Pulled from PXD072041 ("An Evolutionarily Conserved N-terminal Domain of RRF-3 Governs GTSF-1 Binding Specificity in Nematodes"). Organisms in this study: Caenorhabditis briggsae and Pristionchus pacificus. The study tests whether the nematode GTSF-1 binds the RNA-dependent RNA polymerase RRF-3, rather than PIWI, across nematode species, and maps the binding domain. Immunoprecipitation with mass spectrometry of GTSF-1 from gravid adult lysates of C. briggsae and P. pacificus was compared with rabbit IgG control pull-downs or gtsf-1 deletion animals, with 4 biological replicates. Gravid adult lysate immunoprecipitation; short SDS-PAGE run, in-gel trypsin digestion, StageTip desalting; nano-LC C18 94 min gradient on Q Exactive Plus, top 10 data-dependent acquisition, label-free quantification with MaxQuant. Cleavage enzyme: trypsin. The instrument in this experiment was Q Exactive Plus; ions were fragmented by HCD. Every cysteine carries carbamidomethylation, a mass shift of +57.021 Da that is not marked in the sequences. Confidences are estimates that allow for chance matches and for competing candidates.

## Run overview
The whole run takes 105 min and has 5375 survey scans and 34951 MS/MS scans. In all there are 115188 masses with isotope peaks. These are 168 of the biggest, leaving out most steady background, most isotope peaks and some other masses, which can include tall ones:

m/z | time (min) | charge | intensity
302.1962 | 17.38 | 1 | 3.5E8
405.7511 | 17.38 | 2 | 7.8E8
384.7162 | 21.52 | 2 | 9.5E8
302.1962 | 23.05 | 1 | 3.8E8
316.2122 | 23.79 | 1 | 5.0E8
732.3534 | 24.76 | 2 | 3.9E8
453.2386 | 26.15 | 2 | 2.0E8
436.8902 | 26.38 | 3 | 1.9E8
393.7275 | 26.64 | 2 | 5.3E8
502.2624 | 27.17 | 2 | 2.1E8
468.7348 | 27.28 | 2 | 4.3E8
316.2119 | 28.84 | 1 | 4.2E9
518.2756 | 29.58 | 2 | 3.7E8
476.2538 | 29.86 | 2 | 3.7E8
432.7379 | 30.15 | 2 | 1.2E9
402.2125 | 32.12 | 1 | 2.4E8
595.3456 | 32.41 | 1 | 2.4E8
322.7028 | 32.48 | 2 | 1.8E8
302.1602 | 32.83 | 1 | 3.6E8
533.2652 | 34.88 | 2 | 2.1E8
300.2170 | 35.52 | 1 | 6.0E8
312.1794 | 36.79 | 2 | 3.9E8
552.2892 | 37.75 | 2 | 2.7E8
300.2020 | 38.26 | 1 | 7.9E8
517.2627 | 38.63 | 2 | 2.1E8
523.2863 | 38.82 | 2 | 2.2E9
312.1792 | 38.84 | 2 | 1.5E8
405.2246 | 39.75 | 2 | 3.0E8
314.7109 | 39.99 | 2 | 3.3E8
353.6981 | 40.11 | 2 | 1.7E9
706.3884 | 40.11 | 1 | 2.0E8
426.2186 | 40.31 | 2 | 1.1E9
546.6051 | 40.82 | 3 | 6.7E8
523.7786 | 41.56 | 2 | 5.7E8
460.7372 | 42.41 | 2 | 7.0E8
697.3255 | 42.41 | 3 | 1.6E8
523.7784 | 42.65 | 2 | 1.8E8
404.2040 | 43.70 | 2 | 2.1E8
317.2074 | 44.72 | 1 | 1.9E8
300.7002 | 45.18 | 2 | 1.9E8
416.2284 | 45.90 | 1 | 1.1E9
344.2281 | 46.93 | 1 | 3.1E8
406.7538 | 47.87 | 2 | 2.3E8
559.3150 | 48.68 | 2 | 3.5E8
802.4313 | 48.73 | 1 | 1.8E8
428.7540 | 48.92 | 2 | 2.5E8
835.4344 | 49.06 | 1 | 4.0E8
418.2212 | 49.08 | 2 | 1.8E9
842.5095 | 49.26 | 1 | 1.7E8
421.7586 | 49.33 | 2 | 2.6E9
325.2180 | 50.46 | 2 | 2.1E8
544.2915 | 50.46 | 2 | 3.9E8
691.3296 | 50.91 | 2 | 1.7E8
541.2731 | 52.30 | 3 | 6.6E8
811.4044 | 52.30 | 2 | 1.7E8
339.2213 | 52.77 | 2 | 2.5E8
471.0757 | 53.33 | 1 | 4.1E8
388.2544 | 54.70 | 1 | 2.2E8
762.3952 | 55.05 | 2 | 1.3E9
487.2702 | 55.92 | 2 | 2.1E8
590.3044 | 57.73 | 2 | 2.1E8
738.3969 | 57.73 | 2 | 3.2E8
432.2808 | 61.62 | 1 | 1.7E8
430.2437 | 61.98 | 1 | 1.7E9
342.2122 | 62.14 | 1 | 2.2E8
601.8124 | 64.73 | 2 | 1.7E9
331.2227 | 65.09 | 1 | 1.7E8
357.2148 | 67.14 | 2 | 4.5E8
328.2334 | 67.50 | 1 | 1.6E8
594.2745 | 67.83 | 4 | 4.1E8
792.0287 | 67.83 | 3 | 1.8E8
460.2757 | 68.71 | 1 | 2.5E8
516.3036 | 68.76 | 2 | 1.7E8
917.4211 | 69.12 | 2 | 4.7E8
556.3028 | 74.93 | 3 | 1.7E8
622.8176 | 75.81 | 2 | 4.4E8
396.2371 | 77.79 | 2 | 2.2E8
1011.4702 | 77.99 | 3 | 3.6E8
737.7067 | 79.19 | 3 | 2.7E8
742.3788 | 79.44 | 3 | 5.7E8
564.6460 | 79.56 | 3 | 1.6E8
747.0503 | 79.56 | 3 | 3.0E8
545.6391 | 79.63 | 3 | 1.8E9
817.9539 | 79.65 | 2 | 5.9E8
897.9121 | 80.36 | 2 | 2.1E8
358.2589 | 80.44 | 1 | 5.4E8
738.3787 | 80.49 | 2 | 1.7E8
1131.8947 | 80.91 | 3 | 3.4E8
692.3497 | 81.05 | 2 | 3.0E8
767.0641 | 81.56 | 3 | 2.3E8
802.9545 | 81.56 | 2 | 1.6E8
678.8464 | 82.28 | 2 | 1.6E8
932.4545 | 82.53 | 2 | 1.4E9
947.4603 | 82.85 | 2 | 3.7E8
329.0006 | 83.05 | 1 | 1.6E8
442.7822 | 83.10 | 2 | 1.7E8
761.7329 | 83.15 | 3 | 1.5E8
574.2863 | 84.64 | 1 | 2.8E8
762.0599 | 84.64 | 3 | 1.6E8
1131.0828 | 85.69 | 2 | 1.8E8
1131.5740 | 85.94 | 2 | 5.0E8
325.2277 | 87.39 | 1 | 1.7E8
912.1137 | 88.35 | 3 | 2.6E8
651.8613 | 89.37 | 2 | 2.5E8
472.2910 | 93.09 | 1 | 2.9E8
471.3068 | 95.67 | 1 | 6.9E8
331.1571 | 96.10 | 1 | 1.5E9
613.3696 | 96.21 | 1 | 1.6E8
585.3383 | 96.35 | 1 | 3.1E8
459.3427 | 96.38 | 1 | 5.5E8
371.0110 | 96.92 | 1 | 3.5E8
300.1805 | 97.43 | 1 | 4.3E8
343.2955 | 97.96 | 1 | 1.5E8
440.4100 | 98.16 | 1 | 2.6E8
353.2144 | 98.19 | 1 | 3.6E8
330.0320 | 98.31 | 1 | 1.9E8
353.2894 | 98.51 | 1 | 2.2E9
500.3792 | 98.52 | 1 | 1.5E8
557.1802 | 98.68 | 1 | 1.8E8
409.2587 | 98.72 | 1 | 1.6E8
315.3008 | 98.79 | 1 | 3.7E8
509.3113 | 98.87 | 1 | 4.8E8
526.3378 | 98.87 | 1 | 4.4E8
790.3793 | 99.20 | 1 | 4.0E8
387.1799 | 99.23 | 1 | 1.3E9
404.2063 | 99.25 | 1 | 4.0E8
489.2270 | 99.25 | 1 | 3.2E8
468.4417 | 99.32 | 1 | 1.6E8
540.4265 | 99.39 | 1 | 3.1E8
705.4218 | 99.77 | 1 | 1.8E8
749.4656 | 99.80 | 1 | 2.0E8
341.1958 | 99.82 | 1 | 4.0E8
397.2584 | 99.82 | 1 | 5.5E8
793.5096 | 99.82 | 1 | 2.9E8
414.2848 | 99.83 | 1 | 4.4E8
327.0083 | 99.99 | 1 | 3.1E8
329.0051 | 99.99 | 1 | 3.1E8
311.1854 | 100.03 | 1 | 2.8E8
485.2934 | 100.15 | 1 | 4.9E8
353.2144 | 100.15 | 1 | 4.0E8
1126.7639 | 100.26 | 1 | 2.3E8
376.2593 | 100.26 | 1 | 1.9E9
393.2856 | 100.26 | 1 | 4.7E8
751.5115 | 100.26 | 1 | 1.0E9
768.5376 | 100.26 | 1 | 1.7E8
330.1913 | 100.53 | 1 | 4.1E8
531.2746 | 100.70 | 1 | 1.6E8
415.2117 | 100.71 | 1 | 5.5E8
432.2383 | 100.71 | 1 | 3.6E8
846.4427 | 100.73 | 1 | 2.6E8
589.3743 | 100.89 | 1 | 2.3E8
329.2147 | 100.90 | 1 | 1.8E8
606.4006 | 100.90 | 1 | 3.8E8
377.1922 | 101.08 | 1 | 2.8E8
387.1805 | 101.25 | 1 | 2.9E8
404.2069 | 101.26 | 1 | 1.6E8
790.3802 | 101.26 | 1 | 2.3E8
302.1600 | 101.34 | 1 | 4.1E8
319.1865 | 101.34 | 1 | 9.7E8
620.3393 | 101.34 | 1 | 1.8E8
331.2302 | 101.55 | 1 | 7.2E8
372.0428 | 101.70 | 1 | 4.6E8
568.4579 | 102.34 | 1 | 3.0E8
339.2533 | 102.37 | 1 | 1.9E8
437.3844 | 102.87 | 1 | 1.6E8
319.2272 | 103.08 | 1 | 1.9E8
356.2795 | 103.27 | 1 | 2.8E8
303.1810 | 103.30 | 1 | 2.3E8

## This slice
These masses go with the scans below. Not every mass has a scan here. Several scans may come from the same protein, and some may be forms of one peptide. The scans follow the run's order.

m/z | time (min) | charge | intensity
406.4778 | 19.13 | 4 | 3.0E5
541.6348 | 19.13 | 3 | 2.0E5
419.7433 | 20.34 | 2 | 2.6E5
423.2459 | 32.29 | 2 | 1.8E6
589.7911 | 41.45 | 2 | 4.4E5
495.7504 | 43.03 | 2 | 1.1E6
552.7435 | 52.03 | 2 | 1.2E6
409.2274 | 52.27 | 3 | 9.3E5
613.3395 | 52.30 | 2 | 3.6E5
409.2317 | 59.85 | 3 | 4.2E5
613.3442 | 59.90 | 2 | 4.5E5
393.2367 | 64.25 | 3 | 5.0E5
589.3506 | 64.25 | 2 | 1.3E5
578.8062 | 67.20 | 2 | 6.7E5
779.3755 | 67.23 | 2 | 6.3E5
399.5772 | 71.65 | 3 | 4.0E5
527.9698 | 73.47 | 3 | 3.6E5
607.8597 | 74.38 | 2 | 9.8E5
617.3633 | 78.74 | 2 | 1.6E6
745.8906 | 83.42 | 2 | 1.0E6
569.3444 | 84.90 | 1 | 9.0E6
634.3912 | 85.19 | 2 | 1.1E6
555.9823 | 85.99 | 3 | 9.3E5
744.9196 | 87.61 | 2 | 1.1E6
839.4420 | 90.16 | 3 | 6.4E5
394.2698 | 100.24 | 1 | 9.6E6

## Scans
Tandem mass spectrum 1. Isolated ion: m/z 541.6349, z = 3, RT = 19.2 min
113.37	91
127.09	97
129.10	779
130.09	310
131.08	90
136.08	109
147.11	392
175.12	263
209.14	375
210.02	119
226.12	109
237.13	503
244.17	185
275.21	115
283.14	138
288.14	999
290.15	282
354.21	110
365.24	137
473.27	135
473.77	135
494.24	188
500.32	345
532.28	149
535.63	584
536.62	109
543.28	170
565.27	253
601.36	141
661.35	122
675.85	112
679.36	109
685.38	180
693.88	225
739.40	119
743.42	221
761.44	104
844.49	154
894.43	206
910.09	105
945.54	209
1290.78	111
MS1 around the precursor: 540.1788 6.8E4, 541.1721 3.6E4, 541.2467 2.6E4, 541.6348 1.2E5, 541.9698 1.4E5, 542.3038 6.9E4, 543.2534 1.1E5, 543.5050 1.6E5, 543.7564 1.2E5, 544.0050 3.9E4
Candidate: HVQEALTDKTPQKK
Confidence: high, 99%
What each peak is:
y1-H2O	129.10
parent-H2O^3	535.63
b2	237.13
y1	147.11
a2	209.14
y4	500.32
y1-NH3	130.09
b5	565.27
y12^2	693.88
y13^2	743.42
y8	945.54
b8	894.43
b4	494.24
y12-NH3^2	685.38
y7	844.49
y5	601.36
b5^2	283.14
y6^2	365.24
y8^2+i	473.77
y8^2	473.27
y2	275.21
internal PQK	354.21
internal PQ	226.12

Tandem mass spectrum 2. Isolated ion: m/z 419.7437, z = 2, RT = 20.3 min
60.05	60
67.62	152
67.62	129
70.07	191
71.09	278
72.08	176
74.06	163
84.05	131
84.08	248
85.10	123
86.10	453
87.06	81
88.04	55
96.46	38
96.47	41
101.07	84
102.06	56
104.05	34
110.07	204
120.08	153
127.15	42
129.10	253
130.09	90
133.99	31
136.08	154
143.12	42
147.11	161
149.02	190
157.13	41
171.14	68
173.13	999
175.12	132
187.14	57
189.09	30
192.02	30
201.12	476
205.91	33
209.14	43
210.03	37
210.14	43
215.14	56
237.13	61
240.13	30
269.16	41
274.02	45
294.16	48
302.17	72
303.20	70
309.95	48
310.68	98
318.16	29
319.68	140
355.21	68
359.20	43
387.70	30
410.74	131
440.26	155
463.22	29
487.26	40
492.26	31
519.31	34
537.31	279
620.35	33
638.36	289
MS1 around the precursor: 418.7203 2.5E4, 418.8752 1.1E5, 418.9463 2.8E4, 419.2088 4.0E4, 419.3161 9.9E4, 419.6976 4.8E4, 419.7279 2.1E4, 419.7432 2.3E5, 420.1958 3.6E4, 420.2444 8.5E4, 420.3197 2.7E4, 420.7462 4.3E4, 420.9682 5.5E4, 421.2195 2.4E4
Candidate: SLTPHGVK
Confidence: medium, 75%
What each peak is:
a2	173.13
b2	201.12
immonium L/I	86.10
y6	638.36
y5	537.31
y1-H2O	129.10
immonium K-NH3	84.08
immonium H	110.07
immonium P	70.07
immonium V	72.08
immonium T	74.06
y1	147.11
y4	440.26
y6^2	319.68
parent-H2O^2	410.74
y6-H2O^2	310.68
y1-NH3	130.09
b3	302.17
y3	303.20
a1	60.05
internal LT-CO	187.14
internal LT	215.14
internal HGV	294.16
y5^2	269.16
y6-H2O	620.35

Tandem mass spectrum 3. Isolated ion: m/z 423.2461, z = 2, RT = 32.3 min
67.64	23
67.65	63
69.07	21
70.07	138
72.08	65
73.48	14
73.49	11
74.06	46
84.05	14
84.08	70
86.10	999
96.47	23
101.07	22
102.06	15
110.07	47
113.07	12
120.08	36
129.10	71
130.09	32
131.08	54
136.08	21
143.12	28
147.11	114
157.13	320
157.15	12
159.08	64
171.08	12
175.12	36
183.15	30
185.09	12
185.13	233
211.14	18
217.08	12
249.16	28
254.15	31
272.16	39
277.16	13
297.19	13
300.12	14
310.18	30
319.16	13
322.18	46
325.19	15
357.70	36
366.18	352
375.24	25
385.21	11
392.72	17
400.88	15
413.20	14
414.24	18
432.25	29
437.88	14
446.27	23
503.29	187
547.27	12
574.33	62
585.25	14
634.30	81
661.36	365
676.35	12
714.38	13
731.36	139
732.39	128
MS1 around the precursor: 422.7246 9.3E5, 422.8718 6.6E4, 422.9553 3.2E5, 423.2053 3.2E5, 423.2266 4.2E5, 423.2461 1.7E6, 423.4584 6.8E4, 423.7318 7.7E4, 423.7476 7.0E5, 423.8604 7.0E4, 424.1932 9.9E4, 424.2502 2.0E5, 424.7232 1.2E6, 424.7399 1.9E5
Candidate: LASAGALSR
Confidence: high, 99%
What each peak is:
immonium L/I	86.10
y7	661.36
a2	157.13
b2	185.13
y5	503.29
y8	732.39
internal AS	159.08
y6	574.33
internal AS-CO	131.08
y7-H2O^2	322.18
b3	272.16
y1	175.12
y8-H2O^2	357.70
b3-H2O	254.15
y3	375.24
y4	446.27
parent-H2O^2	414.24
b4-H2O	325.19
y8-H2O	714.38

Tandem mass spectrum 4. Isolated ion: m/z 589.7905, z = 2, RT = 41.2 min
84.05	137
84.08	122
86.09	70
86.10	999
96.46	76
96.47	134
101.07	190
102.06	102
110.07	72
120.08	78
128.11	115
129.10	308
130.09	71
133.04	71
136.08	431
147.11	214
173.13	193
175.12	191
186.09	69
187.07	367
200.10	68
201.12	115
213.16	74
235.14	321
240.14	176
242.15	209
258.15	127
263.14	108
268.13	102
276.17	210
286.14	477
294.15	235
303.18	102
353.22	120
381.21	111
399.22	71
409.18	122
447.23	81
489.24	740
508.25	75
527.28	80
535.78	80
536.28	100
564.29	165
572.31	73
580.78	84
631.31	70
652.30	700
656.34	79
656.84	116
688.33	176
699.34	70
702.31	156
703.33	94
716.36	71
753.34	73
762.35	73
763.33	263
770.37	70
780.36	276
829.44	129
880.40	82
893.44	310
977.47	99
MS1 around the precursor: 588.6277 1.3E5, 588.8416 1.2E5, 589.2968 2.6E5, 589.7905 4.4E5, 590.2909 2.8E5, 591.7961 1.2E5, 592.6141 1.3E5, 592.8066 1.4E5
Candidate: EGVLQGSVDM[+15.9949]K
Confidence: high, 99%
What each peak is:
immonium L/I	86.10
y6	652.30
b3	286.14
b2	187.07
y8	893.44
y1-H2O	129.10
y7	780.36
y7-NH3	763.33
y2	294.15
y1	147.11
internal LQ	242.15
immonium Q	101.07
immonium E-H2O	84.05
a3	258.15
immonium K-NH3	84.08
y3	409.18
b4-H2O	381.21
b3-H2O	268.13
a1	102.06
parent-H2O^2	580.78
y8^2	447.23
b5	527.28
y4	508.25
internal VL	213.16
y7-H2O	762.35
y7-CH4SO	716.36
b4	399.22
y1-NH3	130.09
internal QG	186.09

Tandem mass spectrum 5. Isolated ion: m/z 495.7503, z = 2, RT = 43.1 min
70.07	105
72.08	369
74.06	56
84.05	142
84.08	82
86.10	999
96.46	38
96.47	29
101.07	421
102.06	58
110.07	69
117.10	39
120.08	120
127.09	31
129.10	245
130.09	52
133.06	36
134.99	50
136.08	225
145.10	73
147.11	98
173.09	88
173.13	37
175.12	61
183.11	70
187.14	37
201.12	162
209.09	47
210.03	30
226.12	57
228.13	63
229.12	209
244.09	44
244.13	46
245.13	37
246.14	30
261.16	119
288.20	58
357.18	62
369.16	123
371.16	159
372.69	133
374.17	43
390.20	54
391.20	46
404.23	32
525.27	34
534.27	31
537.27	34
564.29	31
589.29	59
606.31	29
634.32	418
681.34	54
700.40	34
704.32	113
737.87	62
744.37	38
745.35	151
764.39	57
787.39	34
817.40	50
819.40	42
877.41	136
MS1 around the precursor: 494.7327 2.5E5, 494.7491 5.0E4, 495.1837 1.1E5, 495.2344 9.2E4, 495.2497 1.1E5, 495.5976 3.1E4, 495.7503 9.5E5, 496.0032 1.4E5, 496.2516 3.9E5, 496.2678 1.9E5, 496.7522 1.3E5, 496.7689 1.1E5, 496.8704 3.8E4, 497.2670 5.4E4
Candidate: LDQPFENK
Confidence: high, 99%
What each peak is:
immonium L/I	86.10
immonium Q	101.07
y5	634.32
y1-H2O	129.10
b2	229.12
a2	201.12
y6-NH3	745.35
immonium E-H2O	84.05
y7	877.41
y6-H2O^2	372.69
immonium F	120.08
y2	261.16
immonium P	70.07
y1	147.11
immonium K-NH3	84.08
b3	357.18
immonium E	102.06
internal QP	226.12
y3	390.20
y1-NH3	130.09
y2-NH3	244.13
internal DQ	244.09
internal PFE	374.17
y6-H2O	744.37
internal PF	245.13
y4	537.27

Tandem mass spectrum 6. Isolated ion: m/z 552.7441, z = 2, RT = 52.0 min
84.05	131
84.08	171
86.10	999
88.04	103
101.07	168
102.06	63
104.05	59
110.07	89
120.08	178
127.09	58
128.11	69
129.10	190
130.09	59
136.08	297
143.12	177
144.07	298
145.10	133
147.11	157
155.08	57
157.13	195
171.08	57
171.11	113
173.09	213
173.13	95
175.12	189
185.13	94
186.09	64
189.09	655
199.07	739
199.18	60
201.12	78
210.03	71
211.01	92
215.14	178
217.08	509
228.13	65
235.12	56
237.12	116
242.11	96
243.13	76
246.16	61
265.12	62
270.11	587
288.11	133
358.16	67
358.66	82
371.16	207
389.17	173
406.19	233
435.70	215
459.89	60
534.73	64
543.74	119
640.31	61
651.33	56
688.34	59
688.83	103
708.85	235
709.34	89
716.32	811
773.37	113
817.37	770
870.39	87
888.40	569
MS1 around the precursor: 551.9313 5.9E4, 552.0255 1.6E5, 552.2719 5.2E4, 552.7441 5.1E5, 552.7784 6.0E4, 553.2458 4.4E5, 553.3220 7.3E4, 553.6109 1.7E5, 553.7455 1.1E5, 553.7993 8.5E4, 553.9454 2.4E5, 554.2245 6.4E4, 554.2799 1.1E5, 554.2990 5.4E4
Candidate: unknown

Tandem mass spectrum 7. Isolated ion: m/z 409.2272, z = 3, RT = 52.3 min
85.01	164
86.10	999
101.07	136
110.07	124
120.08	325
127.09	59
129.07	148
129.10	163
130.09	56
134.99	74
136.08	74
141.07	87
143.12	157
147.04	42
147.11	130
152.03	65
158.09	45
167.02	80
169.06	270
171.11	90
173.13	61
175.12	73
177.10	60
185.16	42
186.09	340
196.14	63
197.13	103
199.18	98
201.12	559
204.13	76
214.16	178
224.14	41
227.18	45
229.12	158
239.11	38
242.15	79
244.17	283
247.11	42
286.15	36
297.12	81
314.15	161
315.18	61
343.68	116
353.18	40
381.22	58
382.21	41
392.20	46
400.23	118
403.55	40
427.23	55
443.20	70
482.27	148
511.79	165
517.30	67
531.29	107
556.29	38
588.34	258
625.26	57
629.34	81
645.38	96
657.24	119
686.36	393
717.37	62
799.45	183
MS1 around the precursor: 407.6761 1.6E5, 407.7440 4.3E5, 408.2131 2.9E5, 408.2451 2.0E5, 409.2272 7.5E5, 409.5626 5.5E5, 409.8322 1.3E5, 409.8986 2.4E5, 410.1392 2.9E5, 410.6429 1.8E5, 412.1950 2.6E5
Candidate: GQQILGFTHPK
Confidence: high, 99%
What each peak is:
immonium L/I	86.10
y6	686.36
b2	186.09
immonium F	120.08
y2	244.17
b2-NH3	169.06
y7	799.45
internal QI-CO	214.16
y9-H2O^2	511.79
y1-H2O	129.10
b3	314.15
internal LG-CO	143.12
y4	482.27
immonium Q	101.07
y1	147.11
immonium H	110.07
y7^2	400.23
y6^2	343.68
internal IL-CO	199.18
internal LG	171.11
y5	629.34
b3-NH3	297.12
internal QI	242.15
internal GFTH	443.20
y5^2	315.18
y3	381.22
y1-NH3	130.09
b4	427.23
a2	158.09
internal IL	227.18
parent-NH3^3	403.55
internal TH	239.11
a3	286.15

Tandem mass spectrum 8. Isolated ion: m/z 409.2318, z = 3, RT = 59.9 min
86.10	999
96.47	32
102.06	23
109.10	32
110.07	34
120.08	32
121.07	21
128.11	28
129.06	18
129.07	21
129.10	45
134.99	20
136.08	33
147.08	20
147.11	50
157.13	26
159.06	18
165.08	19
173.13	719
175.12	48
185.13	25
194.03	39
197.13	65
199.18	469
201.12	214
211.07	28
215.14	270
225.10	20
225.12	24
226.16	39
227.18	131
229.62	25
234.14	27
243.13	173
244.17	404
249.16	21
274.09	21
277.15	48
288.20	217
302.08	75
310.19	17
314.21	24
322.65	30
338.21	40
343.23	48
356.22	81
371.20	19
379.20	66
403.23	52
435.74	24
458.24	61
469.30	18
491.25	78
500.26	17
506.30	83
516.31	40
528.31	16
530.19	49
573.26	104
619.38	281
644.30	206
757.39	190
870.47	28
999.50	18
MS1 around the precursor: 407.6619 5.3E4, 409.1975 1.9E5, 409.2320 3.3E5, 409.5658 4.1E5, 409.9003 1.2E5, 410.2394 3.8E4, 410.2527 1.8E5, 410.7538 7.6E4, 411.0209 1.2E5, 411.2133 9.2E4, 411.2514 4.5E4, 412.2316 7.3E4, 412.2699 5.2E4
Candidate: LIEILADSHSK
Confidence: high, 99%
What each peak is:
immonium L/I	86.10
a2	199.18
internal IE-CO	215.14
y6	644.30
y7	757.39
internal IE	243.13
b2	227.18
y5	573.26
b3	356.22
y9-H2O^2	491.25
y7^2	379.20
y4	458.24
parent-H2O^3	403.23
y1	147.11
y1-H2O	129.10
b3-H2O	338.21
immonium H	110.07
y6^2	322.65
y8	870.47
y2	234.14
internal LA-CO	157.13
y4^2	229.62
internal LA	185.13
internal IE-H2O	225.12
y8^2	435.74
immonium E	102.06
internal SH	225.10
y3	371.20
b4	469.30
y9^2	500.26

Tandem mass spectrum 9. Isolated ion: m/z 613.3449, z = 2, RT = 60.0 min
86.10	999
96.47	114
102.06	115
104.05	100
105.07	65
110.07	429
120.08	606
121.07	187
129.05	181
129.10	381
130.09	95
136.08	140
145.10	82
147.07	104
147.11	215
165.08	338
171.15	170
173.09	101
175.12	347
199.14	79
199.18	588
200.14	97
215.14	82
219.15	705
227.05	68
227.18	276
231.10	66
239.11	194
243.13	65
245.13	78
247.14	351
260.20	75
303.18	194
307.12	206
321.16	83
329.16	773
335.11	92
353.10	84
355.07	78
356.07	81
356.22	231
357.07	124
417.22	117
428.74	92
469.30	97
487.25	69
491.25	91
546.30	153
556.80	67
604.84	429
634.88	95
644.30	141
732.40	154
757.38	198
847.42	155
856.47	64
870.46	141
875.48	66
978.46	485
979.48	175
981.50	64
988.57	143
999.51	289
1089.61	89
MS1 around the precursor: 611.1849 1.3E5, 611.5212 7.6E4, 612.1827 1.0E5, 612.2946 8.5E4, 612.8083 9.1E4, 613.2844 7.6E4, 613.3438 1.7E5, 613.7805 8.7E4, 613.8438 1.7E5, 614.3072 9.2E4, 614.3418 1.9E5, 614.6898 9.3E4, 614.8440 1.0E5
Same neutral mass as scan 8, in a different charge state and at about the same time. Recurring here: scan 8's b2, b3, b4, y1, y6, y7 and y8.
Candidate: LIEILADSHSK
Confidence: high, 99%
What each peak is:
immonium L/I	86.10
a2	199.18
immonium H	110.07
y1-H2O	129.10
y9	999.51
b2	227.18
b3	356.22
y1	147.11
y7	757.38
y6	644.30
y8	870.46
immonium E	102.06
b4	469.30
y1-NH3	130.09
y9-H2O^2	491.25
y10^2	556.80
y9-H2O	981.50

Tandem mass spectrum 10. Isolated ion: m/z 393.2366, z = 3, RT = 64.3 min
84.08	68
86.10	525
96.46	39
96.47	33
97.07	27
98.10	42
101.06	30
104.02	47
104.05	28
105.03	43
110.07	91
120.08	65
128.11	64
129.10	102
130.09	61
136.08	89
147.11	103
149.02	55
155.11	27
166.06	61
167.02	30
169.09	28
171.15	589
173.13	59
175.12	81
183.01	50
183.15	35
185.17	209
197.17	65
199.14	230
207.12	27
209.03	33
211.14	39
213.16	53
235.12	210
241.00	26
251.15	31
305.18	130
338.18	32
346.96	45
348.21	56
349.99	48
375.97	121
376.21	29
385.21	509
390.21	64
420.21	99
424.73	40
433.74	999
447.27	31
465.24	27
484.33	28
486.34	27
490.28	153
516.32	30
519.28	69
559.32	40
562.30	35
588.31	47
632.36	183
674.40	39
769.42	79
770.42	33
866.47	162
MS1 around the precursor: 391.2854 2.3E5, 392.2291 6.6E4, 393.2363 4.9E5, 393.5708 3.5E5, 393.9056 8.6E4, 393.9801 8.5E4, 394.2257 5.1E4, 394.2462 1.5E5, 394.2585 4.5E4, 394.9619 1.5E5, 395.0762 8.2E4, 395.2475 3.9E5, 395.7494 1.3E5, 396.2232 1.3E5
Candidate: VVIPHLVN[+0.9840]GTK
Confidence: high, 99%
What each peak is:
y8^2	433.74
a2	171.15
immonium L/I	86.10
y7^2	385.21
b2	199.14
internal PH	235.12
internal VI-CO	185.17
y6	632.36
y8	866.47
y9^2	490.28
y3	305.18
y1	147.11
y1-H2O	129.10
y4	420.21
immonium H	110.07
y7	769.42
y5	519.28
immonium K-NH3	84.08
y1-NH3	130.09
internal IPH	348.21
internal VI	213.16
y8-H2O^2	424.73
internal IP	211.14
internal IP-CO	183.15
internal PHLVN[+0.9840]	562.30
internal VIPH	447.27
internal HL	251.15
y7-H2O^2	376.21
internal PH-CO	207.12

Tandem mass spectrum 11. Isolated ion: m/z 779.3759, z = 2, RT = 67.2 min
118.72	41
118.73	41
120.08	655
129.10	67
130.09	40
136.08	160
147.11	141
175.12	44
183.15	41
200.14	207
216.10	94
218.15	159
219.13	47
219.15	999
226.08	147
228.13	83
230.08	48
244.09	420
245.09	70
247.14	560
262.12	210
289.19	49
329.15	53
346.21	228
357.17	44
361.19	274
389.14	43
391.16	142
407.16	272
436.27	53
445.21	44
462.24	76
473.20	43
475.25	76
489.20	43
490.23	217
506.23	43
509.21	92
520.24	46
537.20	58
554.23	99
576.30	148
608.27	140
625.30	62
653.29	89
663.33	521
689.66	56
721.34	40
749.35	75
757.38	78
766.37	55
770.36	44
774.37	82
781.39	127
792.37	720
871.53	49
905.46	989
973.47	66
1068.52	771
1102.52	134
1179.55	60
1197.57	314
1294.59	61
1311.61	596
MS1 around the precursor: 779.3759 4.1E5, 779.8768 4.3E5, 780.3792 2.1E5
Candidate: VFNEYLESTEGAAK
Confidence: high, 99%
What each peak is:
a2	219.15
y9	905.46
y10	1068.52
y8	792.37
immonium F	120.08
y12	1311.61
b2	247.14
y7	663.33
internal NE	244.09
y11	1197.57
b3	361.19
internal NEY	407.16
y4	346.21
b4	490.23
internal FN	262.12
y2-H2O	200.14
immonium Y	136.08
y2	218.15
y6	576.30
internal NE-H2O	226.08
internal FNE	391.16
y1	147.11
internal FNEY	554.23
internal NE-CO	216.10
b5	653.29
y8-H2O	774.37
y5	475.25
a4	462.24
b6-NH3	749.35
y1-H2O	129.10
a5	625.30
y12-NH3	1294.59
y11-H2O	1179.55
b6	766.37
internal EGAA	329.15
y3	289.19
internal NEYL	520.24
b4-NH3	473.20
internal NEY-H2O	389.14
y1-NH3	130.09

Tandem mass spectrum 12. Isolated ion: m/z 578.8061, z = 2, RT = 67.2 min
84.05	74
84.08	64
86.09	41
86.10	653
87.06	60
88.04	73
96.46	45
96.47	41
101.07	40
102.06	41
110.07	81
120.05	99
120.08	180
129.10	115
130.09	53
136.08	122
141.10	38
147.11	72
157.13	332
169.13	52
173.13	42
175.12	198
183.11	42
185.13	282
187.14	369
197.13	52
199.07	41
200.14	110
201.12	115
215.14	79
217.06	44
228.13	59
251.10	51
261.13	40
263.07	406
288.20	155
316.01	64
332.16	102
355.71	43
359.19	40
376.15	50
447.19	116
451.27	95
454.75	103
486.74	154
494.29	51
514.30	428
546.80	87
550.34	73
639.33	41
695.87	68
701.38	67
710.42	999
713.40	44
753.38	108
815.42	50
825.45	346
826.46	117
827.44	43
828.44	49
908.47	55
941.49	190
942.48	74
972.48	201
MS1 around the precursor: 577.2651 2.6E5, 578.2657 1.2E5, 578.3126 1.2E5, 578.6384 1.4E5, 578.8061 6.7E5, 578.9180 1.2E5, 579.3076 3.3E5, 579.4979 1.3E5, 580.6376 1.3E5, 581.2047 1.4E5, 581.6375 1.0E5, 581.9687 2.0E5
Candidate: ALM[+15.9949]DPVPEIR
Confidence: high, 99%
What each peak is:
y6	710.42
immonium L/I	86.10
y4	514.30
internal M[+15.9949]D	263.07
y7	825.45
a2	157.13
b2	185.13
y8	972.48
y1	175.12
y2	288.20
y8^2	486.74
b4	447.19
y8-CH4SO^2	454.75
b3	332.16
parent-CH4SO^2	546.80
immonium E-H2O	84.05
immonium D	88.04
internal PV-CO	169.13
internal PV	197.13
internal LM[+15.9949]D	376.15
y6^2	355.71
immonium E	102.06
internal LM[+15.9949]	261.13

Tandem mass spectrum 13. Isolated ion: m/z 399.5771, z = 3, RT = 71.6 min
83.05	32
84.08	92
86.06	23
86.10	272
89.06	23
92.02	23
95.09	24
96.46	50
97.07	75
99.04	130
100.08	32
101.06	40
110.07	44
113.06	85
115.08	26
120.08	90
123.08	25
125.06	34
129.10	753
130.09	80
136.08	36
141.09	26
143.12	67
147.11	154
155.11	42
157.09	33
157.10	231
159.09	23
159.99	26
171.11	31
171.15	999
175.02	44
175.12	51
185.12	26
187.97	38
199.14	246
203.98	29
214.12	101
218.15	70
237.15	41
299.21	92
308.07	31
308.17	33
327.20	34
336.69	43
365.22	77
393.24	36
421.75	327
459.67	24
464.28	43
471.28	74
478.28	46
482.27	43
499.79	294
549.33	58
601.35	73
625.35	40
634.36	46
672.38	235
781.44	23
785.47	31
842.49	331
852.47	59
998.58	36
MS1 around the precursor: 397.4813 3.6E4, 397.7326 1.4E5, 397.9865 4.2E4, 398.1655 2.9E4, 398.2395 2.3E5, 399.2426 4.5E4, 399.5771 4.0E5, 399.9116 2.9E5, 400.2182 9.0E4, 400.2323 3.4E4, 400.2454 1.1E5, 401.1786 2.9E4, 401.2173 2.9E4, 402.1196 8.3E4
Candidate: VVGVGLAHVFAK
Confidence: high, 99%
What each peak is:
a2	171.15
y1-H2O	129.10
y8	842.49
y8^2	421.75
y10^2	499.79
immonium L/I	86.10
b2	199.14
y6	672.38
internal VG	157.10
y1	147.11
internal GVG	214.12
immonium K-NH3	84.08
immonium F	120.08
y1-NH3	130.09
y3	365.22
y9^2	471.28
y5	601.35
y2	218.15
internal GL-CO	143.12
y11^2	549.33
immonium H	110.07
y6^2	336.69
y4	464.28
y7^2	393.24
y10	998.58
internal GVGL	327.20
internal AHV	308.17
y7	785.47
internal GL	171.11

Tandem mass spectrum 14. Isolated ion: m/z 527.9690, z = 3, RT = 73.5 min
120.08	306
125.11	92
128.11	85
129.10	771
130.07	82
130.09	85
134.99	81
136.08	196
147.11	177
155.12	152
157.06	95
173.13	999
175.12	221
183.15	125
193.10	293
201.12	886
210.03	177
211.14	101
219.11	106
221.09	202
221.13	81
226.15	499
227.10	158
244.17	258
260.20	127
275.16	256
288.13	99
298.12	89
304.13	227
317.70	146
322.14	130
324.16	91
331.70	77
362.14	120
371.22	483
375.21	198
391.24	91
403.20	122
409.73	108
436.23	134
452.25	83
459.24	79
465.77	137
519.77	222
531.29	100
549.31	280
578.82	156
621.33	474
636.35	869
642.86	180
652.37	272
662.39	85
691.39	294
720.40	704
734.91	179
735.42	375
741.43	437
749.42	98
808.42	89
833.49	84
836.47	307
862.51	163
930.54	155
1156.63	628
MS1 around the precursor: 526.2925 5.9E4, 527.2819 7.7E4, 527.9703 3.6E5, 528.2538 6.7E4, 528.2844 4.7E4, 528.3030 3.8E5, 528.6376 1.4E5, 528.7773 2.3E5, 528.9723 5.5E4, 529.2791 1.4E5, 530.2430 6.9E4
Candidate: LSPKPEPIVTEMIK
Confidence: high, 99%
What each peak is:
a2	173.13
b2	201.12
y1-H2O	129.10
y6	720.40
y10	1156.63
internal PK	226.15
y5	621.33
y12^2	691.39
internal PKPEP	549.31
b6	652.37
y11^2	642.86
y13^2	734.91
y1	147.11
b8	862.51
internal PE	227.10
y10^2	578.82
y8	930.54
y8^2	465.77
y2	260.20
internal PI-CO	183.15
internal TEM	362.14
internal PI	211.14
b7	749.42
internal PEP	324.16
y3	391.24
y1-NH3	130.09
internal PKPEPI	662.39
y7	833.49
internal PKPE	452.25

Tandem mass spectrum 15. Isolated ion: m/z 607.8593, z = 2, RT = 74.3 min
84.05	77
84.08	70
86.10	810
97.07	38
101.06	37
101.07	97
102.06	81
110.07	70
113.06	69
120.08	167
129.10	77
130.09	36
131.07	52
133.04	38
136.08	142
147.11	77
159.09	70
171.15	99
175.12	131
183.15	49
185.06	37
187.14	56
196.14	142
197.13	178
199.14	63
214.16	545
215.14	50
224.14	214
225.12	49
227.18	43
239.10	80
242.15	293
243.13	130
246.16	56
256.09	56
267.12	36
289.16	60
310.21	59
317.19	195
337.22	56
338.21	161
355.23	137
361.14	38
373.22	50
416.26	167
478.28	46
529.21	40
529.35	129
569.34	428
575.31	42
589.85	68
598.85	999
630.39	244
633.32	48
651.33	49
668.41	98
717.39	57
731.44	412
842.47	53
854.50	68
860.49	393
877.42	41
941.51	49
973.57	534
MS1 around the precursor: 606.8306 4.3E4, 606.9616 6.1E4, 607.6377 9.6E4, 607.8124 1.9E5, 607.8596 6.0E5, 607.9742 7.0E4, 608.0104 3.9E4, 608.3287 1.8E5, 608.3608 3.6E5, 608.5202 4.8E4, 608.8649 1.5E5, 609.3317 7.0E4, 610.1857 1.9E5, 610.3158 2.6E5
Candidate: QLLETTLVAAR
Confidence: high, 99%
What each peak is:
parent-H2O^2	598.85
immonium L/I	86.10
a2	214.16
y9	973.57
y7	731.44
y8	860.49
b2	242.15
y6	630.39
b2-H2O	224.14
y3	317.19
internal TL-H2O	197.13
y4	416.26
b3-NH3	338.21
b3	355.23
y1	175.12
internal LE	243.13
y5	529.35
a1	101.07
immonium E	102.06
immonium E-H2O	84.05
b3-H2O	337.22
y2	246.16
internal TL-CO	187.14
y8-H2O	842.47
internal TL	215.14
b2-NH3	225.12
y9-H2O^2	478.28
internal LL	227.18

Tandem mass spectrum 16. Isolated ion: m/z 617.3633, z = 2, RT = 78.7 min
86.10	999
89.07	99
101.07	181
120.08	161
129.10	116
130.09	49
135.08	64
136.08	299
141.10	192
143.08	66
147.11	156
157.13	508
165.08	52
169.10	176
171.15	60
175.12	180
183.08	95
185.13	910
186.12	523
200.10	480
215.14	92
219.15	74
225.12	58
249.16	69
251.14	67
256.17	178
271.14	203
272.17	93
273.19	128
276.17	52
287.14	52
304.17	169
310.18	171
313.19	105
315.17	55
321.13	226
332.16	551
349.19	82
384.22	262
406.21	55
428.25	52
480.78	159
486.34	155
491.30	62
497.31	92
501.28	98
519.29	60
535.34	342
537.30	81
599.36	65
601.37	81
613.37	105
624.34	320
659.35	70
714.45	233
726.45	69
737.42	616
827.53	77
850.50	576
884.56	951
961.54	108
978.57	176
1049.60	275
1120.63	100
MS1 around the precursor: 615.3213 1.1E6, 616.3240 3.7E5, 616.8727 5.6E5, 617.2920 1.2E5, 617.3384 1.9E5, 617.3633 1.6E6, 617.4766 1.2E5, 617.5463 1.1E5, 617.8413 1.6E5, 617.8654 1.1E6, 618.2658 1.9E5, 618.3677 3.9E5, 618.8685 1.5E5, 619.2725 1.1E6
Candidate: LAAQIISNIYK
Confidence: high, 99%
What each peak is:
immonium L/I	86.10
b2	185.13
y6	737.42
y7	850.50
a2	157.13
internal AQ	200.10
y5	624.34
immonium Y	136.08
y9	1049.60
b4	384.22
internal AAQ	271.14
immonium Q	101.07
b3	256.17
y8	978.57
y2	310.18
y8-H2O^2	480.78
y1	147.11
y1-H2O	129.10
y8-NH3	961.54
internal AQI	313.19
y10	1120.63
b5	497.31
y4	537.30
internal AA	143.08
y4-H2O	519.29
internal ISN	315.17
internal IISN	428.25
y1-NH3	130.09

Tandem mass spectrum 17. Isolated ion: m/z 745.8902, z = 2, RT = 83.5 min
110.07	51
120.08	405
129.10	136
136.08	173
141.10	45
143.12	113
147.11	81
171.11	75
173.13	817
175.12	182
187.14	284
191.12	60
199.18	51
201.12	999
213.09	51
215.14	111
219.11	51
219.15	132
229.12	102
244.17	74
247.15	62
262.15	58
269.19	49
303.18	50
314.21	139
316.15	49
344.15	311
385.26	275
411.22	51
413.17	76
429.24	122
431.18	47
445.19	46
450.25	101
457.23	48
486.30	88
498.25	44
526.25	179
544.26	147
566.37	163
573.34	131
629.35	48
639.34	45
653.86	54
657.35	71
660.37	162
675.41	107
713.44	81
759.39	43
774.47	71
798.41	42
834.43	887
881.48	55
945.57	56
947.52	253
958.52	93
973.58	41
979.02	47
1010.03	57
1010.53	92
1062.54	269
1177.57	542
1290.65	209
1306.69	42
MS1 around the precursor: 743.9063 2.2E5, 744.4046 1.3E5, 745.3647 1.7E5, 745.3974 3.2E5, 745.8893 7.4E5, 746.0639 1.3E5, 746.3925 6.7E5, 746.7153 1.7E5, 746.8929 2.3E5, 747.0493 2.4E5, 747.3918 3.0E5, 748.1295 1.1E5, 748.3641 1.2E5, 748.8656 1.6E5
Candidate: SLLDDLSSSSTPLR
Confidence: high, 99%
What each peak is:
b2	201.12
y8	834.43
a2	173.13
y11	1177.57
internal LDD	344.15
y3	385.26
y10	1062.54
y9	947.52
y12	1290.65
y1	175.12
b5-H2O	526.25
y6	660.37
b5	544.26
b3	314.21
y5	573.34
b4	429.24
internal LD	229.12
y4	486.30
b6	657.35
b4-H2O	411.22
internal DLS	316.15
a6	629.35
internal LLDD	457.23
internal DDLS	431.18
b6-H2O	639.34

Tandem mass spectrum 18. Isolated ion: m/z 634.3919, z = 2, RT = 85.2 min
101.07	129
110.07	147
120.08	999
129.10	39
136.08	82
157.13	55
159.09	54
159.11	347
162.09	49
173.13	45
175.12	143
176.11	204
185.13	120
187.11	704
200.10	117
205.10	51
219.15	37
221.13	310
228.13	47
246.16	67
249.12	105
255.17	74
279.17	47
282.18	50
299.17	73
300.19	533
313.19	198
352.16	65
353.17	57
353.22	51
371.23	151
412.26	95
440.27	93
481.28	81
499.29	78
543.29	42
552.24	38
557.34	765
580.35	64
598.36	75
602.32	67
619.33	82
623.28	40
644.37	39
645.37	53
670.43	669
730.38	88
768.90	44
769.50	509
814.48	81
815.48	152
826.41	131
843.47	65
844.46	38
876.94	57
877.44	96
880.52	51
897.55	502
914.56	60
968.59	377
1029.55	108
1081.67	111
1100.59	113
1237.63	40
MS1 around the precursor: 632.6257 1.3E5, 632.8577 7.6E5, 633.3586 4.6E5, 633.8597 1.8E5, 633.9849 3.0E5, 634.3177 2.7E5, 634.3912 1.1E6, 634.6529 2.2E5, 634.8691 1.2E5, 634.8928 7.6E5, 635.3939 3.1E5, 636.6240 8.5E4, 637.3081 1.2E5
Candidate: SVLAQVLPTLAR
Confidence: high, 99%
What each peak is:
y5	557.34
b2	187.11
y6	670.43
b3	300.19
y7	769.50
y8	897.55
y9	968.59
a2	159.11
internal LAQ	313.19
b4	371.23
y1	175.12
immonium Q	101.07
internal LA	185.13
internal AQ	200.10
y10	1081.67
internal VLAQ	412.26
y8-H2O^2	440.27
b5-H2O	481.28
b5	499.29
b6	598.36
internal AQV	299.17
y2	246.16
b6-H2O	580.35
internal LA-CO	157.13
b4-H2O	353.22
y8-NH3	880.52
b3-H2O	282.18
internal QV	228.13

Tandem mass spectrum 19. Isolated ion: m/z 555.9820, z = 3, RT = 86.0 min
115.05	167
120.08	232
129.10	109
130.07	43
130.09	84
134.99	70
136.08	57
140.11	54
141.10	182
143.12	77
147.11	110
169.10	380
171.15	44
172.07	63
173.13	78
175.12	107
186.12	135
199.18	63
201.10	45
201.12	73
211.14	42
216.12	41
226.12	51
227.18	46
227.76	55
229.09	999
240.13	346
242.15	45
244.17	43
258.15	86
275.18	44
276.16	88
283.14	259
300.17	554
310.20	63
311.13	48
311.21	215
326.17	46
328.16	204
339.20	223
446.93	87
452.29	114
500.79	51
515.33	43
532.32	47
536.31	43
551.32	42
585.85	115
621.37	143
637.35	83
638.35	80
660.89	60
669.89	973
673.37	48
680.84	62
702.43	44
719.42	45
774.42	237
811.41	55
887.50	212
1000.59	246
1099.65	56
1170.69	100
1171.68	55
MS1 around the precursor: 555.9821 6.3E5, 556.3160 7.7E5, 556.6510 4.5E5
Candidate: GGNVPAAVLLHTFIEK
Confidence: high, 99%
What each peak is:
b3	229.09
y12^2	669.89
a4	300.17
internal PA	169.10
internal PAA	240.13
y8	1000.59
y6	774.42
immonium F	120.08
internal VPAA	339.20
y7	887.50
b4	328.16
internal PA-CO	141.10
b2	115.05
y11^2	621.37
y10^2	585.85
internal PAAVL	452.29
y1	147.11
y1-H2O	129.10
y10	1170.69
y2	276.16
y2-H2O	258.15
y1-NH3	130.09
y5	637.35
internal GN	172.07
internal LL-CO	199.18
y12-H2O^2	660.89
y9	1099.65
y8^2	500.79
b4-NH3	311.13
internal LL	227.18
y13^2	719.42
internal AAV	242.15
a3	201.10
y4	536.31

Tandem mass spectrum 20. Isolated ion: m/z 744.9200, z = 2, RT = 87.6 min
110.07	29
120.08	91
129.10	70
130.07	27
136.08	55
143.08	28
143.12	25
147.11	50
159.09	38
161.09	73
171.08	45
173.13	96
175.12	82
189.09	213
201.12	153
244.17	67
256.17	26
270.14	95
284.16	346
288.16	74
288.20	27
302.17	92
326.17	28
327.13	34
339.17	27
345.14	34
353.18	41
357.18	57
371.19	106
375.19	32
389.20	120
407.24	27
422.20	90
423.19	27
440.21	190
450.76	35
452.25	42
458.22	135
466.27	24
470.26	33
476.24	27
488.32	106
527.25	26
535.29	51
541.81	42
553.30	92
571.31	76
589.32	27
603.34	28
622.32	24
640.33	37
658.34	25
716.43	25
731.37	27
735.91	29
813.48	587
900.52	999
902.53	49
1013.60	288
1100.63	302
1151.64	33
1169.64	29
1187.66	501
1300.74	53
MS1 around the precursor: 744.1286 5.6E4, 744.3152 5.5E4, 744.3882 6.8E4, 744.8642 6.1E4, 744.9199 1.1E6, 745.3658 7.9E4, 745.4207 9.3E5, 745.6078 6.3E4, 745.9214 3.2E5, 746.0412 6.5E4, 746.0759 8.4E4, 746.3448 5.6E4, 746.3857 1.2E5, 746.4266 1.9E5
Candidate: TSISSISPLDSLLR
Confidence: high, 99%
What each peak is:
y8	900.52
y7	813.48
y11	1187.66
b3-H2O	284.16
y10	1100.63
y9	1013.60
b2	189.09
internal SI	201.12
b5-H2O	458.22
b4	389.20
y4	488.32
b4-H2O	371.19
internal SI-CO	173.13
internal SIS-H2O	270.14
b3	302.17
y1	175.12
b6-H2O	571.31
internal SIS	288.16
a2	161.09
y12	1300.74
b2-H2O	171.08
y10-H2O^2	541.81
y8^2	450.76
internal SISS	375.19
parent-H2O^2	735.91
internal PLD	326.17
y5	603.34
b5	476.24
y2	288.20
b6	589.32
y7^2	407.24
b7-H2O	658.34
y6	716.43

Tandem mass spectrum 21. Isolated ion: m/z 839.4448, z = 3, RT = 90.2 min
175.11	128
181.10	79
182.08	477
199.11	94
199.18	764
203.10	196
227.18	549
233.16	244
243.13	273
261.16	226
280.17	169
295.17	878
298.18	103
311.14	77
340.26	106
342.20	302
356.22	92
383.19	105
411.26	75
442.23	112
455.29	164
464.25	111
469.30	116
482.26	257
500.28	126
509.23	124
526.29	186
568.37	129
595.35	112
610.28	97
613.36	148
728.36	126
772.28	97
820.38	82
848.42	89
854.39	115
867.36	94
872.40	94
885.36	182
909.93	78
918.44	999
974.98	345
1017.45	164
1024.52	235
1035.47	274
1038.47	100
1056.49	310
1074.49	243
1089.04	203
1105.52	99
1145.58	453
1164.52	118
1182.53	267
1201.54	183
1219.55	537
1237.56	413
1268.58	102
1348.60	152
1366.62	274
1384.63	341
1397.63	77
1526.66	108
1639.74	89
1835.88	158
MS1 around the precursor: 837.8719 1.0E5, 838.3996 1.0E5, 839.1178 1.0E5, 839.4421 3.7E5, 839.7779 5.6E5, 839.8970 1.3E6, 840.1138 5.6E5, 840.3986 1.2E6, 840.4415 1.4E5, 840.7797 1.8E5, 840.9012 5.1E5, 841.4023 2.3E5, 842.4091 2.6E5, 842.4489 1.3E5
Candidate: IILEVLPVLEEYQESDDVEKR
Confidence: high, 99%
What each peak is:
y15^2	918.44
a2	199.18
b2	227.18
y19^2	1145.58
y16^2	974.98
internal LEV	342.20
y17^2	1024.52
y18^2	1089.04
internal ILEV	455.29
y15	1835.88
b5	568.37
b4	469.30
y12	1526.66
b3	340.26
y10	1268.58
y9	1105.52
internal ILE	356.22
y7	848.42
y13	1639.74
y13^2	820.38
y15-NH3^2	909.93
y11	1397.63

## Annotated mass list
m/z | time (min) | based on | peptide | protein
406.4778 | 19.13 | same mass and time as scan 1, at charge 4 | HVQEALTDKTPQKK | Gcn-1 (A0A2A6BR36)
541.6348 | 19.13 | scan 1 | HVQEALTDKTPQKK | Gcn-1 (A0A2A6BR36)
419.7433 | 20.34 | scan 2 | SLTPHGVK (uncertain) | Gcn-1 (A0A2A6BR36), if the peptide is right
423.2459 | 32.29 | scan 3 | LASAGALSR | Gcn-1 (A0A2A6BR36)
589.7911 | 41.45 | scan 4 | EGVLQGSVDM[+15.9949]K | Gcn-1 (A0A2A6BR36)
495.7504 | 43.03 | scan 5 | LDQPFENK | Gcn-1 (A0A2A6BR36)
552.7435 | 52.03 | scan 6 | unknown | -
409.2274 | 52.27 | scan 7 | GQQILGFTHPK | Gcn-1 (A0A2A6BR36)
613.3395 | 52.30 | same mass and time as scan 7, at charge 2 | GQQILGFTHPK | Gcn-1 (A0A2A6BR36)
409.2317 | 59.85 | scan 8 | LIEILADSHSK | Gcn-1 (A0A2A6BR36)
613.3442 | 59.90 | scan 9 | LIEILADSHSK | Gcn-1 (A0A2A6BR36)
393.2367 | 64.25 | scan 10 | VVIPHLVN[+0.9840]GTK | Gcn-1 (A0A2A6BR36)
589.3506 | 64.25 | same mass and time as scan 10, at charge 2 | VVIPHLVN[+0.9840]GTK | Gcn-1 (A0A2A6BR36)
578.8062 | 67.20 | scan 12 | ALM[+15.9949]DPVPEIR | Gcn-1 (A0A2A6BR36)
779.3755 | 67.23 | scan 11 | VFNEYLESTEGAAK | Gcn-1 (A0A2A6BR36)
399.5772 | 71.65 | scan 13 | VVGVGLAHVFAK | Gcn-1 (A0A2A6BR36)
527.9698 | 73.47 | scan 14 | LSPKPEPIVTEMIK | Gcn-1 (A0A2A6BR36)
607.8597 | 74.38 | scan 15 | QLLETTLVAAR | Gcn-1 (A0A2A6BR36)
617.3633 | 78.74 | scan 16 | LAAQIISNIYK | Gcn-1 (A0A2A6BR36)
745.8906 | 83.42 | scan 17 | SLLDDLSSSSTPLR | Gcn-1 (A0A2A6BR36)
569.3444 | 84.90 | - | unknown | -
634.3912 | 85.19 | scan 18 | SVLAQVLPTLAR | Gcn-1 (A0A2A6BR36)
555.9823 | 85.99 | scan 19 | GGNVPAAVLLHTFIEK | Gcn-1 (A0A2A6BR36)
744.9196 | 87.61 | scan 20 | TSISSISPLDSLLR | Gcn-1 (A0A2A6BR36)
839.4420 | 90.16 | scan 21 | IILEVLPVLEEYQESDDVEKR | Gcn-1 (A0A2A6BR36)
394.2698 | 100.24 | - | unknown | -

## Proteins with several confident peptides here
- Scans 1, 3, 4, 5, 7, 8, 9, 10, 11, 12, 13, 14, 15, 16, 17, 18, 19, 20 and 21: 18 peptides of Gcn-1 (WBGene00092102, A0A2A6BR36, Pristionchus pacificus). These scans cover residues 1416-1429, 1537-1547, 1628-1638, 1659-1668, 1959-1979, 2156-2171, 2238-2248, 2259-2269, 2355-2363, 2367-2380, 2389-2399, 2460-2473, 2488-2501, 2555-2574, 2578-2588 and 2614-2639 of its 2658 residues. Scan 2 may belong here too.